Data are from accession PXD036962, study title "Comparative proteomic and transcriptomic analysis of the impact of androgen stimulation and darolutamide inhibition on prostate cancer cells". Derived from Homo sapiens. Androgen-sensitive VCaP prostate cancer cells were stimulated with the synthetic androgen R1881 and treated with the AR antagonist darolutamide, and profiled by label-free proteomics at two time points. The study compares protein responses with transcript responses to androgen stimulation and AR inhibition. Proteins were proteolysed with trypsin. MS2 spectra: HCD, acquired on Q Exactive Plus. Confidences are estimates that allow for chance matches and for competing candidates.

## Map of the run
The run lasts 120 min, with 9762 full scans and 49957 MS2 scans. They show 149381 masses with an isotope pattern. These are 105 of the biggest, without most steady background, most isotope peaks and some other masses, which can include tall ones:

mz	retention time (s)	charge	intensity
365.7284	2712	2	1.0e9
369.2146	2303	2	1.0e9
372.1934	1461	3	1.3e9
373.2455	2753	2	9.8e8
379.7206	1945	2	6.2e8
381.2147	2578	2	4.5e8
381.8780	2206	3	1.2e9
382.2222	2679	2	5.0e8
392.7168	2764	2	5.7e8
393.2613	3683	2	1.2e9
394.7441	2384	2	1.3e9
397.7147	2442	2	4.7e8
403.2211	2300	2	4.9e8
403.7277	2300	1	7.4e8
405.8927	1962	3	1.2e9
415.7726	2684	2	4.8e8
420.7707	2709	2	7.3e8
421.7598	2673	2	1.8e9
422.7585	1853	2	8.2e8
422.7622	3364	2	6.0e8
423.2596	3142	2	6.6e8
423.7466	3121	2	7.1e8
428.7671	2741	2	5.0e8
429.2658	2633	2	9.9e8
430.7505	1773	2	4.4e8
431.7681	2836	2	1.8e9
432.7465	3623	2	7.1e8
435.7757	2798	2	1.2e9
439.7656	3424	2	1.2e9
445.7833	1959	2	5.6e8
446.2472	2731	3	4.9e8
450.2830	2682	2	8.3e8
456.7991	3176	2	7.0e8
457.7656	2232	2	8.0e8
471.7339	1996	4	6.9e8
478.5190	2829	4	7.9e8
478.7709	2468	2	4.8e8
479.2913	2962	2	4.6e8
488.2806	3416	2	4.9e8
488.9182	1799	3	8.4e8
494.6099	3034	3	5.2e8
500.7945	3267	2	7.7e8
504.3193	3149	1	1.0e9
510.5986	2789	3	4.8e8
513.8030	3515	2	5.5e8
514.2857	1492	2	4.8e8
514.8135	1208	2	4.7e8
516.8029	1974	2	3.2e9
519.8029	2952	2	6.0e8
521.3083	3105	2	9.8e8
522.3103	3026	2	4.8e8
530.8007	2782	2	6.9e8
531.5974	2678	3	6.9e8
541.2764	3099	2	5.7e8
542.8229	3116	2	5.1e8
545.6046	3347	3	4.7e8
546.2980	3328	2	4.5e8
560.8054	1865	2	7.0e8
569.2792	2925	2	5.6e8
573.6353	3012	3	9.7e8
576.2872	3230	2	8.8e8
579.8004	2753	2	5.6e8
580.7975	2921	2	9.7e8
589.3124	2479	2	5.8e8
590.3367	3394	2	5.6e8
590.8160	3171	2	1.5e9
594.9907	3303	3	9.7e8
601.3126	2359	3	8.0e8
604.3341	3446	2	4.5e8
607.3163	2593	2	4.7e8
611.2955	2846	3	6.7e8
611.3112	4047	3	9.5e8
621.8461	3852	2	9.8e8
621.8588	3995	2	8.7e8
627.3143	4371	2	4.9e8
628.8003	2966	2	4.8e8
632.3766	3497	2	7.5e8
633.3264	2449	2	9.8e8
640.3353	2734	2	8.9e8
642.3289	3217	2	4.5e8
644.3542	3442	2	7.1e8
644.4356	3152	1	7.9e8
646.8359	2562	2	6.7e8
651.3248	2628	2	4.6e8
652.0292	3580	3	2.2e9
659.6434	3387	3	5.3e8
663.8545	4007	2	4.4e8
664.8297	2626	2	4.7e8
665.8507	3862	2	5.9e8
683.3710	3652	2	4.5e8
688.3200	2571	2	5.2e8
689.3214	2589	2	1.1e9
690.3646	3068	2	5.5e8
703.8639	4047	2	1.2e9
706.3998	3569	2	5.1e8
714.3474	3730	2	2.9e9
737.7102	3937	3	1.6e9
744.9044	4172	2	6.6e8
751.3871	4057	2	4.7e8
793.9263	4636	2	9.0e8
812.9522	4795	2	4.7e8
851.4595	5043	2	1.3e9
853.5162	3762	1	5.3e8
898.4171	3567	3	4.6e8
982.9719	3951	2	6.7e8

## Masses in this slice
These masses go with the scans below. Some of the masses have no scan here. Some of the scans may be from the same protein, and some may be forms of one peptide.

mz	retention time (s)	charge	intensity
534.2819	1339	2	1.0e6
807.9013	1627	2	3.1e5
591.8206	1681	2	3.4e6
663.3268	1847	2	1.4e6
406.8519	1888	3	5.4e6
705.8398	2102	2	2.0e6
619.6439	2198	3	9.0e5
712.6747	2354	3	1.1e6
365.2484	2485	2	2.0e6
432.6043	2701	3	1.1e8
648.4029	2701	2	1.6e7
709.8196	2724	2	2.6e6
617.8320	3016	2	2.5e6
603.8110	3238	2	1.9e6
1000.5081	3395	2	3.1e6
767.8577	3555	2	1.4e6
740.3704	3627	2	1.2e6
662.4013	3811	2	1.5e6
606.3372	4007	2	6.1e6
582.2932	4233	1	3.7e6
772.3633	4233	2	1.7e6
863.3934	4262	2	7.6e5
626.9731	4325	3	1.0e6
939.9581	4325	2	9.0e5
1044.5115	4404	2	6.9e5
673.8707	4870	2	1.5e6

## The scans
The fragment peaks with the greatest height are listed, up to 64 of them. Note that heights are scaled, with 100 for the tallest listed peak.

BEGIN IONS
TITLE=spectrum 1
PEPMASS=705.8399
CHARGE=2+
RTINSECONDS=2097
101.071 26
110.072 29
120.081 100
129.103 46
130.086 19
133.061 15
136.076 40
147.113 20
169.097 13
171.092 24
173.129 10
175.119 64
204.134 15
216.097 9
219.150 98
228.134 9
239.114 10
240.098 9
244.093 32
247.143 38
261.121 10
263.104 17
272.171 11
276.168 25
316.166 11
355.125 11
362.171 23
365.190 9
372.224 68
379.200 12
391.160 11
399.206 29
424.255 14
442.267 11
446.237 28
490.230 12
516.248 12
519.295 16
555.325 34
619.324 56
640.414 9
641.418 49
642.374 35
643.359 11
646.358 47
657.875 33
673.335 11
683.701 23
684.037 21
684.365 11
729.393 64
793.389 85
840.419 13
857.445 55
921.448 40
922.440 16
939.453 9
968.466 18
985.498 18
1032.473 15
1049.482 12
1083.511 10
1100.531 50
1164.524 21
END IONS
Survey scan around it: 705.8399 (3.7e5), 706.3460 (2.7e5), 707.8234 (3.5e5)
Peak identities: 175.119 y(1) | 276.168 y(2) | 619.324 y(5) | 793.389 y(7) | 921.448 y(8) | 1164.524 y(10) | 247.143 b(2) | 362.171 b(3) | 490.230 b(4) | 555.325 y(5)-CH4SO | 729.393 y(7)-CH4SO | 857.445 y(8)-CH4SO | 1032.473 y(9)-NH3 | 516.248 y(9)-H2O(2+) | 1100.531 y(10)-CH4SO | 219.150 a(2) | 391.160 internal FDQ | 101.071 Imm-Q | 120.081 Imm-F
Suggested sequence: VFDQQSSPM[+15.9949]VTR
Chance of being right: 0.99
Protein: Phosphatidylinositol 3,4,5-trisphosphate 5-phosphatase 2 (INPPL1, O15357)

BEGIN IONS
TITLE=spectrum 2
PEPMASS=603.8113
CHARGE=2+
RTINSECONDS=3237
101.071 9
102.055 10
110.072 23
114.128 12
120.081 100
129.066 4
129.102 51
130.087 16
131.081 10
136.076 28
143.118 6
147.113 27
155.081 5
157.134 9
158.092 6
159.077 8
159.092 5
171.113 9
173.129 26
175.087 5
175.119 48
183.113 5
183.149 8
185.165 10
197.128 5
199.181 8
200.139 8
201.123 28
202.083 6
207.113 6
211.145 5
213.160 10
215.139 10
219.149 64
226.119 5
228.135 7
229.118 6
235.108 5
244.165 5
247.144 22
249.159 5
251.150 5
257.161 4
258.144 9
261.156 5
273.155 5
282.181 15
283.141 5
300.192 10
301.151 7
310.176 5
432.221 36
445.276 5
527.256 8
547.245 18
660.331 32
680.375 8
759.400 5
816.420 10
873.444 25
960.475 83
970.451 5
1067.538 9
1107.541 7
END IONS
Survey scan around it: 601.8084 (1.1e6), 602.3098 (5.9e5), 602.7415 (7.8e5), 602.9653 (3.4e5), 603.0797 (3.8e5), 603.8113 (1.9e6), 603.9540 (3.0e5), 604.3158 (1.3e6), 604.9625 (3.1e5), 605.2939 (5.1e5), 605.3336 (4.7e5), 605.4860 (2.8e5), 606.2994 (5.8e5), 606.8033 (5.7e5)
Peak identities: 175.119 y(1) | 432.221 y(4) | 547.245 y(5) | 660.331 y(6) | 759.400 y(7) | 816.420 y(8) | 873.444 y(9) | 960.475 y(10) | 1107.541 y(11) | 247.144 b(2) | 158.092 y(1)-NH3 | 219.149 a(2) | 185.165 internal VL-CO | 201.123 internal LD-CO | 202.083 internal SGG | 207.113 internal FS-CO | 213.160 internal VL | 229.118 internal LD | 235.108 internal FS | 301.151 internal SGGV | 120.081 Imm-F
Suggested sequence: VFSGGVLDAADR
Chance of being right: 0.99
Protein: Acyl-coenzyme A diphosphatase NUDT19 (NUDT19, A8MXV4)

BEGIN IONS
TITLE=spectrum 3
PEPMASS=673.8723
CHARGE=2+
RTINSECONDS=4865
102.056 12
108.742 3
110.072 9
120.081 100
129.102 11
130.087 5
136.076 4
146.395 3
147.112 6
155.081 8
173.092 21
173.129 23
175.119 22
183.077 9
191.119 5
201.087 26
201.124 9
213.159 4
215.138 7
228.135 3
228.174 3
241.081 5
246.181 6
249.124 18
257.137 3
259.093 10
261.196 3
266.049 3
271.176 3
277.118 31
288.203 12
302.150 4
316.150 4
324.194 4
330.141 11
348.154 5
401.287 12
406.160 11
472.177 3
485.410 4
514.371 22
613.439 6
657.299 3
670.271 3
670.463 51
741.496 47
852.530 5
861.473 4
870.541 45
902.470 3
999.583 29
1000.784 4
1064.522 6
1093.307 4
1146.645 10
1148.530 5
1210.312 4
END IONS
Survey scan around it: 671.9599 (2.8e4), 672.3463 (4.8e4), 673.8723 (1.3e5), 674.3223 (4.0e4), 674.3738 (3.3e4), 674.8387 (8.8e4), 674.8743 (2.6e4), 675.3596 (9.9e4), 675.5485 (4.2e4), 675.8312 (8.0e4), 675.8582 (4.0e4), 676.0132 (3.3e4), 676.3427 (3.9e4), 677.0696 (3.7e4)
Peak identities: 175.119 y(1) | 288.203 y(2) | 401.287 y(3) | 514.371 y(4) | 613.439 y(5) | 670.463 y(6) | 741.496 y(7) | 870.541 y(8) | 999.583 y(9) | 1146.645 y(10) | 201.087 b(2) | 348.154 b(3) | 271.176 y(2)-NH3 | 852.530 y(8)-H2O | 183.077 b(2)-H2O | 330.141 b(3)-H2O | 102.056 a(1) | 173.092 a(2) | 213.159 internal VL | 228.135 internal AGV | 241.081 internal EE-H2O | 249.124 internal FE-CO | 259.093 internal EE | 277.118 internal FE | 406.160 internal FEE | 120.081 Imm-F
Suggested sequence: EAFEEAGVLLLR
Chance of being right: 0.99
Protein: Acyl-coenzyme A diphosphatase NUDT19 (NUDT19, A8MXV4)

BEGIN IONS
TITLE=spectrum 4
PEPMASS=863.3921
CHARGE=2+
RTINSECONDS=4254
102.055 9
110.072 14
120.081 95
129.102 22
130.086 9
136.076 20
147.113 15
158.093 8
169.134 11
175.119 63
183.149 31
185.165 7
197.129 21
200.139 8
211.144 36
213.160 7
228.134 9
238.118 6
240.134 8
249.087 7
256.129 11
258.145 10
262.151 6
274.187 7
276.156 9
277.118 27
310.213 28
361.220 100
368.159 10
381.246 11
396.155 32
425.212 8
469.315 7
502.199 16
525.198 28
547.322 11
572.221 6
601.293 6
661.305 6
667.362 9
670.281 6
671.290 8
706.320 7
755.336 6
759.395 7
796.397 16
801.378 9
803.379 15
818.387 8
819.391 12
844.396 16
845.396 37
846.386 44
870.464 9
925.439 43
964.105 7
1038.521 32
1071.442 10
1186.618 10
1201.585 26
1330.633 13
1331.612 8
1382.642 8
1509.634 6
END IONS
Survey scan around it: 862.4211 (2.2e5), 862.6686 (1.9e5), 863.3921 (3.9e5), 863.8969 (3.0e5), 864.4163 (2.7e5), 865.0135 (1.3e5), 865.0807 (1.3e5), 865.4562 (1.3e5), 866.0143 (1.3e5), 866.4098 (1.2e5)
Peak identities: 175.119 y(1) | 262.151 y(2) | 425.212 y(3) | 796.397 y(6) | 925.439 y(7) | 1038.521 y(8) | 1201.585 y(9) | 601.293 y(9)(2+) | 1330.633 y(10) | 249.087 b(2) | 396.155 b(3) | 525.198 b(4) | 158.093 y(1)-NH3 | 368.159 a(3) | 102.055 Imm-E | 120.081 Imm-F | 136.076 Imm-Y
Suggested sequence: [+27.9949]-GYFEYIEENKYSR
Chance of being right: 0.85
Alternative assignments: other (0.15)
Protein: Heterogeneous nuclear ribonucleoprotein U (HNRNPU, Q00839)

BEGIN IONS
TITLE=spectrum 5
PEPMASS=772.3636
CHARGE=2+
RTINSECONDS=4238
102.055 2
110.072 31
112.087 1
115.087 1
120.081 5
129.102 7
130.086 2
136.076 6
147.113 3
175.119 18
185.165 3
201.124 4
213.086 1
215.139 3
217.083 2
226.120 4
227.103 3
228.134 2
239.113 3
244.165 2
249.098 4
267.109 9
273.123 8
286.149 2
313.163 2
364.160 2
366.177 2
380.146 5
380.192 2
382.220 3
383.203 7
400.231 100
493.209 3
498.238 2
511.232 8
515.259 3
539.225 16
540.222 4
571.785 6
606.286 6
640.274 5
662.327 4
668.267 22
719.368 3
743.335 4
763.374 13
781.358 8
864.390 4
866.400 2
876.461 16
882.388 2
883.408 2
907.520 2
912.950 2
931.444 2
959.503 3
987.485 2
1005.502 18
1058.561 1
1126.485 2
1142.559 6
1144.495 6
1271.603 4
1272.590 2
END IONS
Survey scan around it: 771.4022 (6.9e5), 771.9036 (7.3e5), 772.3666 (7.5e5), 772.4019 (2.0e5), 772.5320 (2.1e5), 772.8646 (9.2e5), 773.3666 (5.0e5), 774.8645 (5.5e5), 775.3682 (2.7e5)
Peak identities: 175.119 y(1) | 400.231 y(3) | 515.259 y(4) | 662.327 y(5) | 763.374 y(6) | 876.461 y(7) | 1005.502 y(8) | 1142.559 y(9) | 571.785 y(9)(2+) | 1271.603 y(10) | 273.123 b(2) | 539.225 b(4) | 668.267 b(5) | 781.358 b(6) | 1144.495 b(9) | 286.149 y(2)-NH3 | 382.220 y(3)-H2O | 383.203 y(3)-NH3 | 987.485 y(8)-H2O | 864.390 b(7)-H2O | 1126.485 b(9)-H2O | 511.232 a(4) | 640.274 a(5) | 213.086 internal DP | 215.139 internal LT | 226.120 internal PQ | 227.103 internal PE | 239.113 internal EH-CO | 249.098 internal EH-H2O | 267.109 internal EH | 364.160 internal PEH | 380.192 internal HEL | 606.286 internal PEHEL | 102.055 Imm-E | 110.072 Imm-H | 112.087 Imm-R-NH3 | 120.081 Imm-F
Suggested sequence: [+27.9949]-FPEHELTFDPQR
Chance of being right: 0.80
Alternative assignments: other (0.20)
Protein: Hypoxia up-regulated protein 1 (HYOU1, Q9Y4L1), if the peptide is right

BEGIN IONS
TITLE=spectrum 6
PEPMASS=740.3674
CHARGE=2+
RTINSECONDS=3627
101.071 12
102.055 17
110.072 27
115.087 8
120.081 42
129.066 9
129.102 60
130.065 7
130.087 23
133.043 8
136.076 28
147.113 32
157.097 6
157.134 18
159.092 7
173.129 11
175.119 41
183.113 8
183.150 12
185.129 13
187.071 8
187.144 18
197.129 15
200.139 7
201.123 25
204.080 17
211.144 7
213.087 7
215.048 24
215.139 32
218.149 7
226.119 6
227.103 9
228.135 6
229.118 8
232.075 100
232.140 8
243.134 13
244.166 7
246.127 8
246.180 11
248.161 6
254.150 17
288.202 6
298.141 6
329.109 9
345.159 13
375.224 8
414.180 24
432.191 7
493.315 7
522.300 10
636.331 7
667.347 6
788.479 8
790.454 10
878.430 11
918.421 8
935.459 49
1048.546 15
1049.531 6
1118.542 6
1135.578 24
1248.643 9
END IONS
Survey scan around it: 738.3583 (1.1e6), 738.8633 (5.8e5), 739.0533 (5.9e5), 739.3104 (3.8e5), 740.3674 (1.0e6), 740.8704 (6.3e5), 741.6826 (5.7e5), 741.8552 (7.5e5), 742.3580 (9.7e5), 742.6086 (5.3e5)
Peak identities: 147.113 y(1) | 246.180 y(2) | 375.224 y(3) | 522.300 y(4) | 636.331 y(5) | 878.430 y(7) | 935.459 y(8) | 1048.546 y(9) | 1135.578 y(10) | 1248.643 y(11) | 232.075 b(2) | 345.159 b(3) | 432.191 b(4) | 129.102 y(1)-H2O | 130.087 y(1)-NH3 | 918.421 y(8)-NH3 | 1118.542 y(10)-NH3 | 414.180 b(4)-H2O | 204.080 a(2) | 173.129 internal IS-CO | 183.113 internal IS-H2O | 201.123 internal IS | 229.118 internal EV | 101.071 Imm-Q | 102.055 Imm-E | 120.081 Imm-F | 133.043 Imm-C(cam)
Suggested sequence: AC[+57.0215]ISIGNQNFEVK
Chance of being right: 0.99
Protein: Dual specificity mitogen-activated protein kinase kinase 6 (MAP2K6, P52564)

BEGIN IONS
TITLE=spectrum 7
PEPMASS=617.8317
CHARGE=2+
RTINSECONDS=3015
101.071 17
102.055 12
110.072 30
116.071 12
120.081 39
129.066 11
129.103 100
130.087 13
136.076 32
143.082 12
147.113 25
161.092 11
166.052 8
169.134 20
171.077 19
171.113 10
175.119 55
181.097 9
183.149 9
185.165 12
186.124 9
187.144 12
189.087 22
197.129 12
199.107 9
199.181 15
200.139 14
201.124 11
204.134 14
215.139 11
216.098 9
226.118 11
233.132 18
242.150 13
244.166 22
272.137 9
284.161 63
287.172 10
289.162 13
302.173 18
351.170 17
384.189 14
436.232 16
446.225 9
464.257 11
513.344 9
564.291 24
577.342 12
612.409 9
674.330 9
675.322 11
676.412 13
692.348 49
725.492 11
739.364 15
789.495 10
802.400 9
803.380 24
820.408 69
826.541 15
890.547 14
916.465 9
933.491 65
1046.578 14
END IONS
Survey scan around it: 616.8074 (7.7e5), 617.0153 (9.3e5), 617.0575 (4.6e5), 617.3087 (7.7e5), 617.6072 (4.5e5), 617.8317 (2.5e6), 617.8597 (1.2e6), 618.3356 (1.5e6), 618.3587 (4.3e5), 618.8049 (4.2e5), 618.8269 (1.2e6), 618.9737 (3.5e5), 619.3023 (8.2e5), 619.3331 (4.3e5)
Peak identities: 175.119 y(1) | 289.162 y(2) | 436.232 y(3) | 564.291 y(4) | 692.348 y(5) | 820.408 y(6) | 933.491 y(7) | 1046.578 y(8) | 189.087 b(2) | 302.173 b(3) | 272.137 y(2)-NH3 | 675.322 y(5)-NH3 | 803.380 y(6)-NH3 | 916.465 y(7)-NH3 | 171.077 b(2)-H2O | 284.161 b(3)-H2O | 161.092 a(2) | 187.144 internal TI-CO | 197.129 internal TI-H2O | 215.139 internal TI | 242.150 internal LQ | 101.071 Imm-Q | 120.081 Imm-F
Suggested sequence: STILQQQFNR
Chance of being right: 0.99
Protein: Talin-2 (TLN2, Q9Y4G6)

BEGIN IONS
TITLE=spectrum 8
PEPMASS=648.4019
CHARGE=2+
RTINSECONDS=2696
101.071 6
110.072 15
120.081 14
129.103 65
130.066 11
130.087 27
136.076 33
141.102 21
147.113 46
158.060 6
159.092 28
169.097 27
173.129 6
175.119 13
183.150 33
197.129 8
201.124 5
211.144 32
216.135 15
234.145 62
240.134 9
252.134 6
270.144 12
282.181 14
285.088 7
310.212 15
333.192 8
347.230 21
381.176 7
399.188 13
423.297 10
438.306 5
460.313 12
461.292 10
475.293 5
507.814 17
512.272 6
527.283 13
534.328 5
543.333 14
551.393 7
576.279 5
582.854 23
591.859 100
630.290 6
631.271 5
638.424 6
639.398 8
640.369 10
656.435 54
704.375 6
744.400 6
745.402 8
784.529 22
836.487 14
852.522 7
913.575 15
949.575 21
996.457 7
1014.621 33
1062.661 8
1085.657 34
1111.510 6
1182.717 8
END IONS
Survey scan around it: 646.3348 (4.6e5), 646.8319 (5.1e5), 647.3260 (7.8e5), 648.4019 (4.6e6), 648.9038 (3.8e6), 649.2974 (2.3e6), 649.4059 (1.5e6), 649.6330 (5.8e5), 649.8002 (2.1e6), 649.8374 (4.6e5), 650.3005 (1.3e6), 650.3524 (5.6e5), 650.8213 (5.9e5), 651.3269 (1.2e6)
Peak identities: 147.113 y(1) | 234.145 y(2) | 347.230 y(3) | 460.313 y(4) | 656.435 y(6) | 784.529 y(7) | 913.575 y(8) | 1014.621 y(9) | 507.814 y(9)(2+) | 1085.657 y(10) | 543.333 y(10)(2+) | 1182.717 y(11) | 591.859 y(11)(2+) | 211.144 b(2) | 282.181 b(3) | 512.272 b(5) | 640.369 b(6) | 836.487 b(8) | 949.575 b(9) | 475.293 b(9)(2+) | 1062.661 b(10) | 129.103 y(1)-H2O | 130.087 y(1)-NH3 | 216.135 y(2)-H2O | 638.424 y(6)-H2O | 534.328 y(10)-H2O(2+) | 582.854 y(11)-H2O(2+) | 183.150 a(2) | 639.398 precursor-H2O(2+) | 141.102 internal PA-CO | 169.097 internal PA | 173.129 internal LS-CO | 197.129 internal PV | 201.124 internal LS | 252.134 internal PAT-H2O | 270.144 internal PAT | 310.212 internal PVL | 399.188 internal PATE | 423.297 internal PVLL | 438.306 internal KPVL | 527.283 internal PATEK
Suggested sequence: LPATEKPVLLSK
Chance of being right: 0.99
Protein: Hypoxia up-regulated protein 1 (HYOU1, Q9Y4L1)

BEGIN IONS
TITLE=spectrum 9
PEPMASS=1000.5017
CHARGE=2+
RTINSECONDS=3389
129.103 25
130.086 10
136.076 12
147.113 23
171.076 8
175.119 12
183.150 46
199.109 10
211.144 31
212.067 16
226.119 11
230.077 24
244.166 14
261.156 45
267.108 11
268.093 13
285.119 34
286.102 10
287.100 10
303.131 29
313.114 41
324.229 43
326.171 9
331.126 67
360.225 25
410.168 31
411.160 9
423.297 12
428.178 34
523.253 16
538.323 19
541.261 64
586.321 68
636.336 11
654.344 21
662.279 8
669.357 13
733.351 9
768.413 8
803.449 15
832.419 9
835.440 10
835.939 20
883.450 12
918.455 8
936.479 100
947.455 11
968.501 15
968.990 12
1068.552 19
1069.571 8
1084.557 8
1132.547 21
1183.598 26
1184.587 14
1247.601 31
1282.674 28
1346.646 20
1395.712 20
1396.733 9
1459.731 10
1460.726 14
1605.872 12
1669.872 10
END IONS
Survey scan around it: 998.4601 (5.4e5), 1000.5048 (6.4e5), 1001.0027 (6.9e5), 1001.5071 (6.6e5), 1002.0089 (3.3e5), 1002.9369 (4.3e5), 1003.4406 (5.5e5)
Peak identities: 147.113 y(1) | 261.156 y(2) | 360.225 y(3) | 586.321 y(5) | 733.351 y(6) | 832.419 y(7) | 947.455 y(8) | 1132.547 y(10) | 1247.601 y(11) | 1346.646 y(12) | 1459.731 y(13) | 1669.872 y(15) | 835.440 y(15)(2+) | 230.077 b(2) | 331.126 b(3) | 428.178 b(4) | 541.261 b(5) | 654.344 b(6) | 129.103 y(1)-H2O | 130.086 y(1)-NH3 | 669.357 y(6)-CH4SO | 883.450 y(8)-CH4SO | 1183.598 y(11)-CH4SO | 803.449 y(15)-CH4SO(2+) | 212.067 b(2)-H2O | 313.114 b(3)-H2O | 410.168 b(4)-H2O | 523.253 b(5)-H2O | 636.336 b(6)-H2O | 918.455 b(17)-H2O(2+) | 303.131 a(3) | 968.501 precursor-CH4SO(2+) | 183.150 internal PI-CO | 199.109 internal TP | 211.144 internal PI | 324.229 internal PIL | 326.171 internal PEV | 423.297 internal PILV | 538.323 internal PILVD | 835.939 y(15)(2+)+i | 1460.726 y(13)+i
Suggested sequence: [+27.9949]-SNTPILVDGKDVM[+15.9949]PEVNK
Chance of being right: 0.90
Protein: Glucose-6-phosphate isomerase (GPI, P06744)

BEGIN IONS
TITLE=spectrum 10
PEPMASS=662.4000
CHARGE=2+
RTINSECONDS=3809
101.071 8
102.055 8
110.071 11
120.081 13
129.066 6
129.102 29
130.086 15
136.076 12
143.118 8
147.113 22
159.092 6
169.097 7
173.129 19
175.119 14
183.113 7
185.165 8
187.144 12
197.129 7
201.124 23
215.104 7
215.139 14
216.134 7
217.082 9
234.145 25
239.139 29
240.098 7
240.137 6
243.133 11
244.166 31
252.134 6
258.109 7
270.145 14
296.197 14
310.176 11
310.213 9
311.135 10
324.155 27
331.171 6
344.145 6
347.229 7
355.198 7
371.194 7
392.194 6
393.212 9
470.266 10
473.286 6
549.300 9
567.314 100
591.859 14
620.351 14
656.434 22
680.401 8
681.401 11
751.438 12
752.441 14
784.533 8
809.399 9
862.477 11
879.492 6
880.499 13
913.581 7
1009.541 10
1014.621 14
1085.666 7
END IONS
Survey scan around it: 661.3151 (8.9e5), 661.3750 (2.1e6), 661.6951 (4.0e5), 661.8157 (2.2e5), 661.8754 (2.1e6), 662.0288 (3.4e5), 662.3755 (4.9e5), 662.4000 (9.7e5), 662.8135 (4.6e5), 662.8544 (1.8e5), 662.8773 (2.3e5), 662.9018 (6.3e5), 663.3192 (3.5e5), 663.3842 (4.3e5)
Compared with scan 8, the neutral mass is about 28.00 Da heavier. Shared peaks include scan 8's y(2), y(3), y(6), y(7), y(8), y(9), y(10) and y(11)(2+). Moved by the same mass: scan 8's b(2) to 239.139, b(3) to 310.176.
Peak identities: 147.113 y(1) | 234.145 y(2) | 347.229 y(3) | 656.434 y(6) | 784.533 y(7) | 913.581 y(8) | 1014.621 y(9) | 1085.666 y(10) | 591.859 y(11)(2+) | 239.139 b(2) | 310.176 b(3) | 129.102 y(1)-H2O | 130.086 y(1)-NH3 | 216.134 y(2)-H2O | 393.212 b(4)-H2O | 252.134 internal PAT-H2O | 270.145 internal PAT | 310.213 internal PVL | 355.198 internal EKP | 102.055 Imm-E
Suggested sequence: [+27.9949]-LPATEKPVLLSK
Chance of being right: 0.90
Protein: Hypoxia up-regulated protein 1 (HYOU1, Q9Y4L1)

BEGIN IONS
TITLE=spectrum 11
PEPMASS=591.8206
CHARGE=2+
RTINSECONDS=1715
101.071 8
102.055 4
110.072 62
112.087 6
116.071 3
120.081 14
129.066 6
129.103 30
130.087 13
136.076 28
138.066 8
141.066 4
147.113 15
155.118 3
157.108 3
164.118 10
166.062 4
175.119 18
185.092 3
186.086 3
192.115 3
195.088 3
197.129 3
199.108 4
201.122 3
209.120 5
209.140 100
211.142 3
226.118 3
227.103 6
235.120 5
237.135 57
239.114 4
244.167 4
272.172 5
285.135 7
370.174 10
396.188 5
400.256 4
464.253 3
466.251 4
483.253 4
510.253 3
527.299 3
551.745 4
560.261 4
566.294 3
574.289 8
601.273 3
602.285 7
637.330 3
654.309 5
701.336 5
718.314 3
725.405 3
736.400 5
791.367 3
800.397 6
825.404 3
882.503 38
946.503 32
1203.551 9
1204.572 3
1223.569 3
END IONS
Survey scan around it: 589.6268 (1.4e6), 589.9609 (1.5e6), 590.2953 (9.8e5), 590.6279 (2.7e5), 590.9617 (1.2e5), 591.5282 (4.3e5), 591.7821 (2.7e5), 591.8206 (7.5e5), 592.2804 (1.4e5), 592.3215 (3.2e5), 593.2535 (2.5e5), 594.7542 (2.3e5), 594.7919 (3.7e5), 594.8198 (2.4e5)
Peak identities: 147.113 y(1) | 464.253 y(4) | 946.503 y(9) | 237.135 b(2) | 129.103 y(1)-H2O | 130.087 y(1)-NH3 | 400.256 y(4)-CH4SO | 882.503 y(9)-CH4SO | 510.253 b(10)-NH3(2+) | 209.140 a(2) | 185.092 internal PS | 186.086 internal GQ | 197.129 internal VP | 370.174 internal PSGQ | 483.253 internal PSGQI | 101.071 Imm-Q | 110.072 Imm-H
Suggested sequence: HVPSGQIM[+15.9949]AVK
Chance of being right: 0.90
Protein: Dual specificity mitogen-activated protein kinase kinase 6 (MAP2K6, P52564)

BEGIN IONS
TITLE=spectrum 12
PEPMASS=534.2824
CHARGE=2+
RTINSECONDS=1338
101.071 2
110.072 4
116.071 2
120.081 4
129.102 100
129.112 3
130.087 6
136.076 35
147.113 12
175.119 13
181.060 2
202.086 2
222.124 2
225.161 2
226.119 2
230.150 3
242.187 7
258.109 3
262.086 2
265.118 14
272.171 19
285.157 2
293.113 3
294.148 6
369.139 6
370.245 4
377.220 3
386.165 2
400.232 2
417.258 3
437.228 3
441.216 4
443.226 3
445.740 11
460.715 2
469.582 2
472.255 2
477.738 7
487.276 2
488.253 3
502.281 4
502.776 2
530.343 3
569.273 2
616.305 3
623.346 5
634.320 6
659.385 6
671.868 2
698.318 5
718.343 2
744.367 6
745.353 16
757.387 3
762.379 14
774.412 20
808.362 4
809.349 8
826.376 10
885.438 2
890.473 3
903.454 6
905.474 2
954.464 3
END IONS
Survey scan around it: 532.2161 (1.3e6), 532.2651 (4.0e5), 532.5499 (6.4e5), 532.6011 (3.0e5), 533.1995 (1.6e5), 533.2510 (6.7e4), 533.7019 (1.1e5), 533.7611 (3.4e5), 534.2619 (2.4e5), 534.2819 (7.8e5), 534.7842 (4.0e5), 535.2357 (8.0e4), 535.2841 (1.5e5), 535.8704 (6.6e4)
Peak identities: 147.113 y(1) | 294.148 y(2) | 441.216 y(3) | 569.273 y(4) | 698.318 y(5) | 826.376 y(6) | 954.464 y(7) | 477.738 y(7)(2+) | 242.187 b(2) | 370.245 b(3) | 774.412 b(6) | 129.102 y(1)-H2O | 130.087 y(1)-NH3 | 230.150 y(2)-CH4SO | 377.220 y(3)-CH4SO | 634.320 y(5)-CH4SO | 762.379 y(6)-CH4SO | 808.362 y(6)-H2O | 809.349 y(6)-NH3 | 890.473 y(7)-CH4SO | 445.740 y(7)-CH4SO(2+) | 225.161 b(2)-NH3 | 757.387 b(6)-NH3 | 502.281 precursor-CH4SO(2+) | 386.165 internal QEQ | 101.071 Imm-Q | 120.081 Imm-F
Suggested sequence: IKQEQFM[+15.9949]K
Chance of being right: 0.99
Protein: Small ribosomal subunit protein uS15m (MRPS15, P82914)

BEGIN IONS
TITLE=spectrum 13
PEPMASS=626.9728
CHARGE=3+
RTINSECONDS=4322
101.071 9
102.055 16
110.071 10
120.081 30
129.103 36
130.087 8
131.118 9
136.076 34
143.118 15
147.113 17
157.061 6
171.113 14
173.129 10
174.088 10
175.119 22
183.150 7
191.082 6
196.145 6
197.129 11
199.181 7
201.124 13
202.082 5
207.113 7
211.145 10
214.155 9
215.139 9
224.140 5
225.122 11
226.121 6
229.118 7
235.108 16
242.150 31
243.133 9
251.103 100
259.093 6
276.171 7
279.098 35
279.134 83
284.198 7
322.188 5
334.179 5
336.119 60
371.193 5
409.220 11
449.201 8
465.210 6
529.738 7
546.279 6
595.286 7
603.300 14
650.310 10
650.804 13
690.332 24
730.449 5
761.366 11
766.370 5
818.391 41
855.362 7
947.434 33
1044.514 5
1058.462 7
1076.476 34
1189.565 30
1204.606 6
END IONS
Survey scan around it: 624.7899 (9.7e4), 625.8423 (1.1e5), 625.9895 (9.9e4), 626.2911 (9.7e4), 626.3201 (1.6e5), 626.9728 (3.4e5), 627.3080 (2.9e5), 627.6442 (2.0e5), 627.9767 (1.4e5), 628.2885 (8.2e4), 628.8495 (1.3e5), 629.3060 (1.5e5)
Peak identities: 175.119 y(1) | 322.188 y(2) | 409.220 y(3) | 546.279 y(4) | 603.300 y(5) | 690.332 y(6) | 761.366 y(7) | 818.391 y(8) | 947.434 y(9) | 1076.476 y(10) | 595.286 y(11)(2+) | 279.098 b(2) | 336.119 b(3) | 449.201 b(4) | 1189.565 b(11) | 1058.462 y(10)-H2O | 529.738 y(10)-H2O(2+) | 650.310 y(12)-H2O(2+) | 650.804 y(12)-NH3(2+) | 251.103 a(2) | 143.118 internal GL-CO | 171.113 internal GL | 207.113 internal SF-CO | 214.155 internal LQ-CO | 215.139 internal LE-CO | 225.122 internal LE-H2O | 235.108 internal SF | 242.150 internal LQ | 243.133 internal LE | 259.093 internal EE | 284.198 internal GLL | 334.179 internal YGL | 371.193 internal QLE | 101.071 Imm-Q | 102.055 Imm-E | 110.071 Imm-H | 120.081 Imm-F | 136.076 Imm-Y
Suggested sequence: DYGLLQLEEGASGHSFR
Chance of being right: 0.99
Protein: Tetratricopeptide repeat protein 39A (TTC39A, Q5SRH9)

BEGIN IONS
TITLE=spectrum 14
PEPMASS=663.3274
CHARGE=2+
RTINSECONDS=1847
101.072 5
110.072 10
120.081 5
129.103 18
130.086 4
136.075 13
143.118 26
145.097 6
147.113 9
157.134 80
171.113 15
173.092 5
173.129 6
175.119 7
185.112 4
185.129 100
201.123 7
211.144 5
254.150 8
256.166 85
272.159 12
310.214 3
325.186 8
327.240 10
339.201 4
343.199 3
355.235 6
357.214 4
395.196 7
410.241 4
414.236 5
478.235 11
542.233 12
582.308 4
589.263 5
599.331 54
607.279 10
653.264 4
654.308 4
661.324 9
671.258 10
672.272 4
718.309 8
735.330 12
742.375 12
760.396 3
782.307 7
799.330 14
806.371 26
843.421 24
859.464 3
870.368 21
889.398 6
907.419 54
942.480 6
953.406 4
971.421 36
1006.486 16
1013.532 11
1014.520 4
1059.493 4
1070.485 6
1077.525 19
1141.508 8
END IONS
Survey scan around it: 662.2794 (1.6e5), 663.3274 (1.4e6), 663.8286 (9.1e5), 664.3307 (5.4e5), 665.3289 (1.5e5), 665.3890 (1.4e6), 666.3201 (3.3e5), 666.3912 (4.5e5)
Peak identities: 147.113 y(1) | 395.196 y(3) | 542.233 y(4) | 799.330 y(6) | 870.368 y(7) | 971.421 y(8) | 1070.485 y(9) | 185.129 b(2) | 256.166 b(3) | 355.235 b(4) | 129.103 y(1)-H2O | 130.086 y(1)-NH3 | 478.235 y(4)-CH4SO | 607.279 y(5)-CH4SO | 653.264 y(5)-H2O | 735.330 y(6)-CH4SO | 782.307 y(6)-NH3 | 806.371 y(7)-CH4SO | 907.419 y(8)-CH4SO | 953.406 y(8)-H2O | 1006.486 y(9)-CH4SO | 1077.525 y(10)-CH4SO | 157.134 a(2) | 327.240 a(4) | 143.118 internal AV-CO | 145.097 internal TA-CO | 171.113 internal AV | 173.092 internal TA | 173.129 internal VT-CO | 201.123 internal VT | 254.150 internal AVT-H2O | 272.159 internal AVT | 343.199 internal AVTA | 101.072 Imm-Q
Suggested sequence: AIAVTAQEM[+15.9949]M[+15.9949]TK
Chance of being right: 0.99
Protein: Talin-2 (TLN2, Q9Y4G6)

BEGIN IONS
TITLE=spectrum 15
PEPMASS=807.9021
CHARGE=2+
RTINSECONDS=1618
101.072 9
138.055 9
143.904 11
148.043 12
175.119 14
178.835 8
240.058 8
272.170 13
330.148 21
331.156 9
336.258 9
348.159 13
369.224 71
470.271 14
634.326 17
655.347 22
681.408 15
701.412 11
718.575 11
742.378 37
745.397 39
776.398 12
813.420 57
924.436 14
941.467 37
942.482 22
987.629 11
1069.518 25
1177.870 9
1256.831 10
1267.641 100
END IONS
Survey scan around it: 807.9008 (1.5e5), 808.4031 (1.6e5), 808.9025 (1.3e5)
Peak identities: 175.119 y(1) | 272.170 y(2) | 369.224 y(3) | 470.271 y(4) | 655.347 y(6) | 742.378 y(7) | 813.420 y(8) | 941.467 y(9) | 1069.518 y(10) | 1267.641 y(12) | 634.326 y(12)(2+) | 348.159 b(3) | 924.436 y(9)-NH3 | 330.148 b(3)-H2O | 101.072 Imm-Q
Suggested sequence: LSM[+15.9949]PTQQASGQTPPR
Chance of being right: 0.99
Protein: Isoform 2 of ETS-related transcription factor Elf-2 (ELF2, Q15723-2) (or a close relative)

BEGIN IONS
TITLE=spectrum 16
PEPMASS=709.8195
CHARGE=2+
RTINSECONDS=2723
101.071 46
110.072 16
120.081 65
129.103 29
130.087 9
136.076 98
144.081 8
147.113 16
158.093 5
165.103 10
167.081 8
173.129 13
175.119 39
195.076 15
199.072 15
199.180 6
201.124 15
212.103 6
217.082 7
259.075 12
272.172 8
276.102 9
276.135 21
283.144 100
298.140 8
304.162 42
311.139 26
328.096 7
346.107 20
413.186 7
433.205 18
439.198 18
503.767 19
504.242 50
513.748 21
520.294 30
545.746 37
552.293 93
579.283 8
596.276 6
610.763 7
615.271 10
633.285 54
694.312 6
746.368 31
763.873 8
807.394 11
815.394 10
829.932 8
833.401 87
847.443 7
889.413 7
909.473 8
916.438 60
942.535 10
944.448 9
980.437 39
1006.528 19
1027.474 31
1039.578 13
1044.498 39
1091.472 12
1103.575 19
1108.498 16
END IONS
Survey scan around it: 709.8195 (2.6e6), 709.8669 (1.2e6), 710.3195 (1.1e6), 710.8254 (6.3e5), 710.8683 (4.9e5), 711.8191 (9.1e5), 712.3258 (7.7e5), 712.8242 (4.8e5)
Peak identities: 175.119 y(1) | 304.162 y(2) | 433.205 y(3) | 504.242 y(4) | 633.285 y(5) | 746.368 y(6) | 833.401 y(7) | 980.437 y(8) | 1108.498 y(9) | 311.139 b(2) | 439.198 b(3) | 158.093 y(1)-NH3 | 615.271 y(5)-H2O | 815.394 y(7)-H2O | 916.438 y(8)-CH4SO | 1044.498 y(9)-CH4SO | 1091.472 y(9)-NH3 | 545.746 y(9)-H2O(2+) | 283.144 a(2) | 173.129 internal SL-CO | 201.124 internal SL | 276.102 internal QM[+15.9949] | 276.135 internal FQ | 101.071 Imm-Q | 120.081 Imm-F | 136.076 Imm-Y
Suggested sequence: YFQM[+15.9949]SLEAEER
Chance of being right: 0.99
Protein: Laminin subunit beta-1 (LAMB1, P07942)

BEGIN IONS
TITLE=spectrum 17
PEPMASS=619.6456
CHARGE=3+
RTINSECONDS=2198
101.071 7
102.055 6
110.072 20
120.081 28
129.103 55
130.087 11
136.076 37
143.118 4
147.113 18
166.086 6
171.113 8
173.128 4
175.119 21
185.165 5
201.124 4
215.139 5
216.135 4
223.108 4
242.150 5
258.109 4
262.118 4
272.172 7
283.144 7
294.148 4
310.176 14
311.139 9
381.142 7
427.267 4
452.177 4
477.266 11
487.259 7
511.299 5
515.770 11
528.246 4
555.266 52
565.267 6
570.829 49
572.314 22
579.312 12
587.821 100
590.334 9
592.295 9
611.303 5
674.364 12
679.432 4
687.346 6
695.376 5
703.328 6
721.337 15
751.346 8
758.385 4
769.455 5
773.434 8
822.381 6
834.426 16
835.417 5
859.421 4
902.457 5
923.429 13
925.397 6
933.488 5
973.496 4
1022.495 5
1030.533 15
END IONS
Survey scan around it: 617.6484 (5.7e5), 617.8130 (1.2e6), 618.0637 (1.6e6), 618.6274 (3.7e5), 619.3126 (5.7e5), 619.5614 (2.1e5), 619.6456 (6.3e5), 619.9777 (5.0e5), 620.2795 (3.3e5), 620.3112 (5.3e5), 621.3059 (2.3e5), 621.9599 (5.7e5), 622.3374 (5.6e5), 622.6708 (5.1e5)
Peak identities: 147.113 y(1) | 477.266 y(4) | 592.295 y(5) | 721.337 y(6) | 834.426 y(7) | 933.488 y(8) | 427.267 b(4) | 590.334 b(5) | 923.429 b(8) | 1022.495 b(9) | 129.103 y(1)-H2O | 130.087 y(1)-NH3 | 703.328 y(6)-H2O | 572.314 b(5)-H2O | 101.071 Imm-Q | 102.055 Imm-E | 136.076 Imm-Y
Suggested sequence: KVAQYM[+15.9949]ADVLEDSKDK picked at isotope +1
Chance of being right: 0.99
Protein: V-type proton ATPase subunit C 1 (ATP6V1C1, P21283)

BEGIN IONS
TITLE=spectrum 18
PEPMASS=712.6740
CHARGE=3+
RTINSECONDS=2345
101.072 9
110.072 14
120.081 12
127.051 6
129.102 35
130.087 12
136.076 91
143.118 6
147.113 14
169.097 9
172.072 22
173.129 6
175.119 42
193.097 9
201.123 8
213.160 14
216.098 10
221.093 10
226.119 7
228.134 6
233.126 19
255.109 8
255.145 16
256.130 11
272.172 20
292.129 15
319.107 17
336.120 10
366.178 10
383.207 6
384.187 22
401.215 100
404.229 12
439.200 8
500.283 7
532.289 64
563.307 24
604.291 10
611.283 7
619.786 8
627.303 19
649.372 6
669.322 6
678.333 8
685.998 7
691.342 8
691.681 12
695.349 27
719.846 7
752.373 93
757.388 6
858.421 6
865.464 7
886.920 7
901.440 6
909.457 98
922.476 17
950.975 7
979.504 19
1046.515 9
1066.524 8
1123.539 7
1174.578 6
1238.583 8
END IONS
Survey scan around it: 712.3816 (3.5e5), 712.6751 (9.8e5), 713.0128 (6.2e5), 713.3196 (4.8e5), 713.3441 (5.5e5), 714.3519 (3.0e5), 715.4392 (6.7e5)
Peak identities: 175.119 y(1) | 272.172 y(2) | 532.289 y(4) | 695.349 y(5) | 752.373 y(6) | 865.464 y(7) | 922.476 y(8) | 979.504 y(9) | 1066.524 y(10) | 909.457 y(19)(2+) | 172.072 b(2) | 319.107 b(3) | 255.145 y(2)-NH3 | 255.109 b(3)-CH4SO | 384.187 b(7)-H2O(2+) | 691.342 precursor-CH4SO(3+) | 193.097 internal GY-CO | 221.093 internal GY | 226.119 internal PQ | 228.134 internal GGI | 101.072 Imm-Q | 136.076 Imm-Y | 691.681 precursor-CH4SO(3+)+i
Suggested sequence: GNM[+15.9949]PQR[+28.0313]GGGGGGSGGIGYPYPR
Chance of being right: 0.75
Alternative assignments: other (0.25)
Protein: Heterogeneous nuclear ribonucleoprotein U (HNRNPU, Q00839), if the peptide is right

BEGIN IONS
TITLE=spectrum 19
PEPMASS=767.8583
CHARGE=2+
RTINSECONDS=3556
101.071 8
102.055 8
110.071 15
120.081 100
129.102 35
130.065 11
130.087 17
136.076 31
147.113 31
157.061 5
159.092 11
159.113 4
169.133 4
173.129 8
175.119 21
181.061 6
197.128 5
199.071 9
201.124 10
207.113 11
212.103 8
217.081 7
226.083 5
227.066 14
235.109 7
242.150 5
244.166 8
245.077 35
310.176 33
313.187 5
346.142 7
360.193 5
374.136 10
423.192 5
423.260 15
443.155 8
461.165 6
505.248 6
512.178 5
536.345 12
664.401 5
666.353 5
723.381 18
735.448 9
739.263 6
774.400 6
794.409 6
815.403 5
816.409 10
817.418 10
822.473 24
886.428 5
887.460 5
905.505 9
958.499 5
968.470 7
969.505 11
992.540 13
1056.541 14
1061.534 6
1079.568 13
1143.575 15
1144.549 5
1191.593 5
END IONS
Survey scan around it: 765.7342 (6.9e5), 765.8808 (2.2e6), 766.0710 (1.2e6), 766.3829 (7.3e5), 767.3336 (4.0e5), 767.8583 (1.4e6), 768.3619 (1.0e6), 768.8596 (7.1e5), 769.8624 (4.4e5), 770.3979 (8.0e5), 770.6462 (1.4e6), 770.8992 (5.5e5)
Peak identities: 147.113 y(1) | 310.176 y(2) | 423.260 y(3) | 536.345 y(4) | 664.401 y(5) | 822.473 y(7) | 969.505 y(8) | 1056.541 y(9) | 1143.575 y(10) | 245.077 b(2) | 129.102 y(1)-H2O | 130.087 y(1)-NH3 | 905.505 y(8)-CH4SO | 992.540 y(9)-CH4SO | 1079.568 y(10)-CH4SO | 227.066 b(2)-H2O | 374.136 b(3)-H2O | 461.165 b(4)-H2O | 102.055 a(1) | 217.081 a(2) | 207.113 internal FS-CO | 235.109 internal FS | 242.150 internal QL | 313.187 internal AQL | 101.071 Imm-Q | 120.081 Imm-F | 136.076 Imm-Y
Suggested sequence: EDFSSM[+15.9949]SAQLLYK
Chance of being right: 0.99
Protein: Rabankyrin-5 (ANKFY1, Q9P2R3)

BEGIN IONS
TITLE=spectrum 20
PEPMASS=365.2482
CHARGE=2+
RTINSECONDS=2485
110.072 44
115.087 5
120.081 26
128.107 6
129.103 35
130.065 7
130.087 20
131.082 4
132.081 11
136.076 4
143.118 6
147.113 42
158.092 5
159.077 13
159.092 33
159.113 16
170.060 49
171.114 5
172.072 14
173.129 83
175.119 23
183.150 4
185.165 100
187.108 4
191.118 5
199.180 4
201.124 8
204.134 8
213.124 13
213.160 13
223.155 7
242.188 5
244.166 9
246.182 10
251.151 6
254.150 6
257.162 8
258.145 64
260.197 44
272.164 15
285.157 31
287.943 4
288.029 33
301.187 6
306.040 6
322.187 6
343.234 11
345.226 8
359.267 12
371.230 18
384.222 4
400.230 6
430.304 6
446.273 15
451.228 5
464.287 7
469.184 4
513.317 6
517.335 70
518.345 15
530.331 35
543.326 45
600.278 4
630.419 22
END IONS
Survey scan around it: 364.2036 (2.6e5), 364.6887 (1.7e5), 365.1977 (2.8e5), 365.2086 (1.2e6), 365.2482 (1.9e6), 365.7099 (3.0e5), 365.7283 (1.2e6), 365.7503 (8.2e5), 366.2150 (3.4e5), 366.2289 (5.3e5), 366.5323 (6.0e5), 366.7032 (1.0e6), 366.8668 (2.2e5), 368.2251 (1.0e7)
Peak identities: 147.113 y(1) | 260.197 y(2) | 359.267 y(3) | 430.304 y(4) | 517.335 y(5) | 630.419 y(6) | 213.160 b(2) | 371.230 b(4) | 129.103 y(1)-H2O | 130.087 y(1)-NH3 | 242.188 y(2)-H2O | 185.165 a(2) | 343.234 a(4) | 258.145 internal SAV
Suggested sequence: VISAVIK
Chance of being right: 0.90
Alternative assignments: VLSAVLK (0.05)
The sequence fits with Ile and with Leu.
Protein: Isoform 2 of ETS-related transcription factor Elf-2 (ELF2, Q15723-2) (or a close relative)

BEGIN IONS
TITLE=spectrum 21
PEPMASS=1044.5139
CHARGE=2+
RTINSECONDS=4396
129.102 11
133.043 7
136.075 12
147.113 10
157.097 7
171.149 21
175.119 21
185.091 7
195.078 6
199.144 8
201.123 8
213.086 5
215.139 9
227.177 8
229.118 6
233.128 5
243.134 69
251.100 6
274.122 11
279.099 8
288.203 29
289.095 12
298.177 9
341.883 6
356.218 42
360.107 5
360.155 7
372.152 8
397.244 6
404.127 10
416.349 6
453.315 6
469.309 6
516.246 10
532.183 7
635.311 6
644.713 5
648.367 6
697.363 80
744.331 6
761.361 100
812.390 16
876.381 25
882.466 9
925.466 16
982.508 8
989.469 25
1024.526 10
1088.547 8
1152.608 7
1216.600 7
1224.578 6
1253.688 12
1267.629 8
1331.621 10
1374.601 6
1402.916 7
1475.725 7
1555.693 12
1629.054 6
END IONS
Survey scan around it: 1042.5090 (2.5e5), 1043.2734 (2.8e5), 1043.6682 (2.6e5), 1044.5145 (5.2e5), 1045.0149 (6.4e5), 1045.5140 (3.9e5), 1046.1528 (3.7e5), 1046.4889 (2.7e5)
Peak identities: 175.119 y(1) | 288.203 y(2) | 761.361 y(6) | 876.381 y(7) | 989.469 y(8) | 1088.547 y(9) | 1216.600 y(10) | 1331.621 y(11) | 243.134 b(2) | 356.218 b(3) | 697.363 y(6)-CH4SO | 744.331 y(6)-NH3 | 812.390 y(7)-CH4SO | 1152.608 y(10)-CH4SO | 1267.629 y(11)-CH4SO | 215.139 a(2) | 185.091 internal DP-CO | 201.123 internal LD-CO | 213.086 internal DP | 227.177 internal LL | 229.118 internal LD | 274.122 internal LC[+57.0215] | 289.095 internal C[+57.0215]Q | 372.152 internal QDQ | 404.127 internal C[+57.0215]QD | 516.246 internal ELLC[+57.0215] | 532.183 internal C[+57.0215]QDQ | 133.043 Imm-C(cam)
Suggested sequence: IELLC[+57.0215]QDQVLDPNM[+15.9949]DLR
Chance of being right: 0.99
Protein: WD repeat-containing protein 48 (WDR48, Q8TAF3)

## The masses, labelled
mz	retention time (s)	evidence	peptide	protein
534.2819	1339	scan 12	IKQEQFM[+15.9949]K	MRPS15
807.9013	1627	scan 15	LSM[+15.9949]PTQQASGQTPPR	ELF2 (or a close relative)
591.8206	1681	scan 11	HVPSGQIM[+15.9949]AVK	MAP2K6
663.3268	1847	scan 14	AIAVTAQEM[+15.9949]M[+15.9949]TK	TLN2
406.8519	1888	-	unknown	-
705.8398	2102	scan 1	VFDQQSSPM[+15.9949]VTR	INPPL1
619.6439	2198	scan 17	KVAQYM[+15.9949]ADVLEDSKDK picked at isotope +1	ATP6V1C1
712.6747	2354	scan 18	GNM[+15.9949]PQR[+28.0313]GGGGGGSGGIGYPYPR (uncertain)	HNRNPU, if the peptide is right
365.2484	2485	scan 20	VISAVIK	ELF2 (or a close relative)
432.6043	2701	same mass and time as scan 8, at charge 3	LPATEKPVLLSK	HYOU1
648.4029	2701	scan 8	LPATEKPVLLSK	HYOU1
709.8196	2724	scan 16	YFQM[+15.9949]SLEAEER	LAMB1
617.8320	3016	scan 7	STILQQQFNR	TLN2
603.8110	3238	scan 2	VFSGGVLDAADR	NUDT19
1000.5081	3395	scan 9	[+27.9949]-SNTPILVDGKDVM[+15.9949]PEVNK	GPI
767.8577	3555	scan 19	EDFSSM[+15.9949]SAQLLYK	ANKFY1
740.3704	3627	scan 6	AC[+57.0215]ISIGNQNFEVK	MAP2K6
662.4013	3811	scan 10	[+27.9949]-LPATEKPVLLSK	HYOU1
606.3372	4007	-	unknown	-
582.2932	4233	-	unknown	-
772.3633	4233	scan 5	[+27.9949]-FPEHELTFDPQR (uncertain)	HYOU1, if the peptide is right
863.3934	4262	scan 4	[+27.9949]-GYFEYIEENKYSR	HNRNPU
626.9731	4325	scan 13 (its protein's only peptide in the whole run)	DYGLLQLEEGASGHSFR	TTC39A (rests on one peptide)
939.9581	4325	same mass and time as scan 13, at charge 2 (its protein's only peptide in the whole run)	DYGLLQLEEGASGHSFR	TTC39A (rests on one peptide)
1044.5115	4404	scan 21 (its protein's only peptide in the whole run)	IELLC[+57.0215]QDQVLDPNM[+15.9949]DLR	WDR48 (rests on one peptide)
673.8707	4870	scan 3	EAFEEAGVLLLR	NUDT19

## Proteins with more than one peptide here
- Scans 2 and 3: 2 peptides of Acyl-coenzyme A diphosphatase NUDT19 (NUDT19, A8MXV4). These scans cover residues 61-72 and 131-142 of its 375 residues.
- Scans 6 and 11: 2 peptides of Dual specificity mitogen-activated protein kinase kinase 6 (MAP2K6, P52564). These scans cover residues 37-49 and 72-82 of its 334 residues.
- Scans 7 and 14: 2 peptides of Talin-2 (TLN2, Q9Y4G6). These scans cover residues 432-441 and 1864-1875 of its 2542 residues.
- Scans 15 and 20: 2 peptides of Isoform 2 of ETS-related transcription factor Elf-2 (ELF2, Q15723-2). These scans cover residues 438-459 of its 521 residues. Each could also come from a close relative.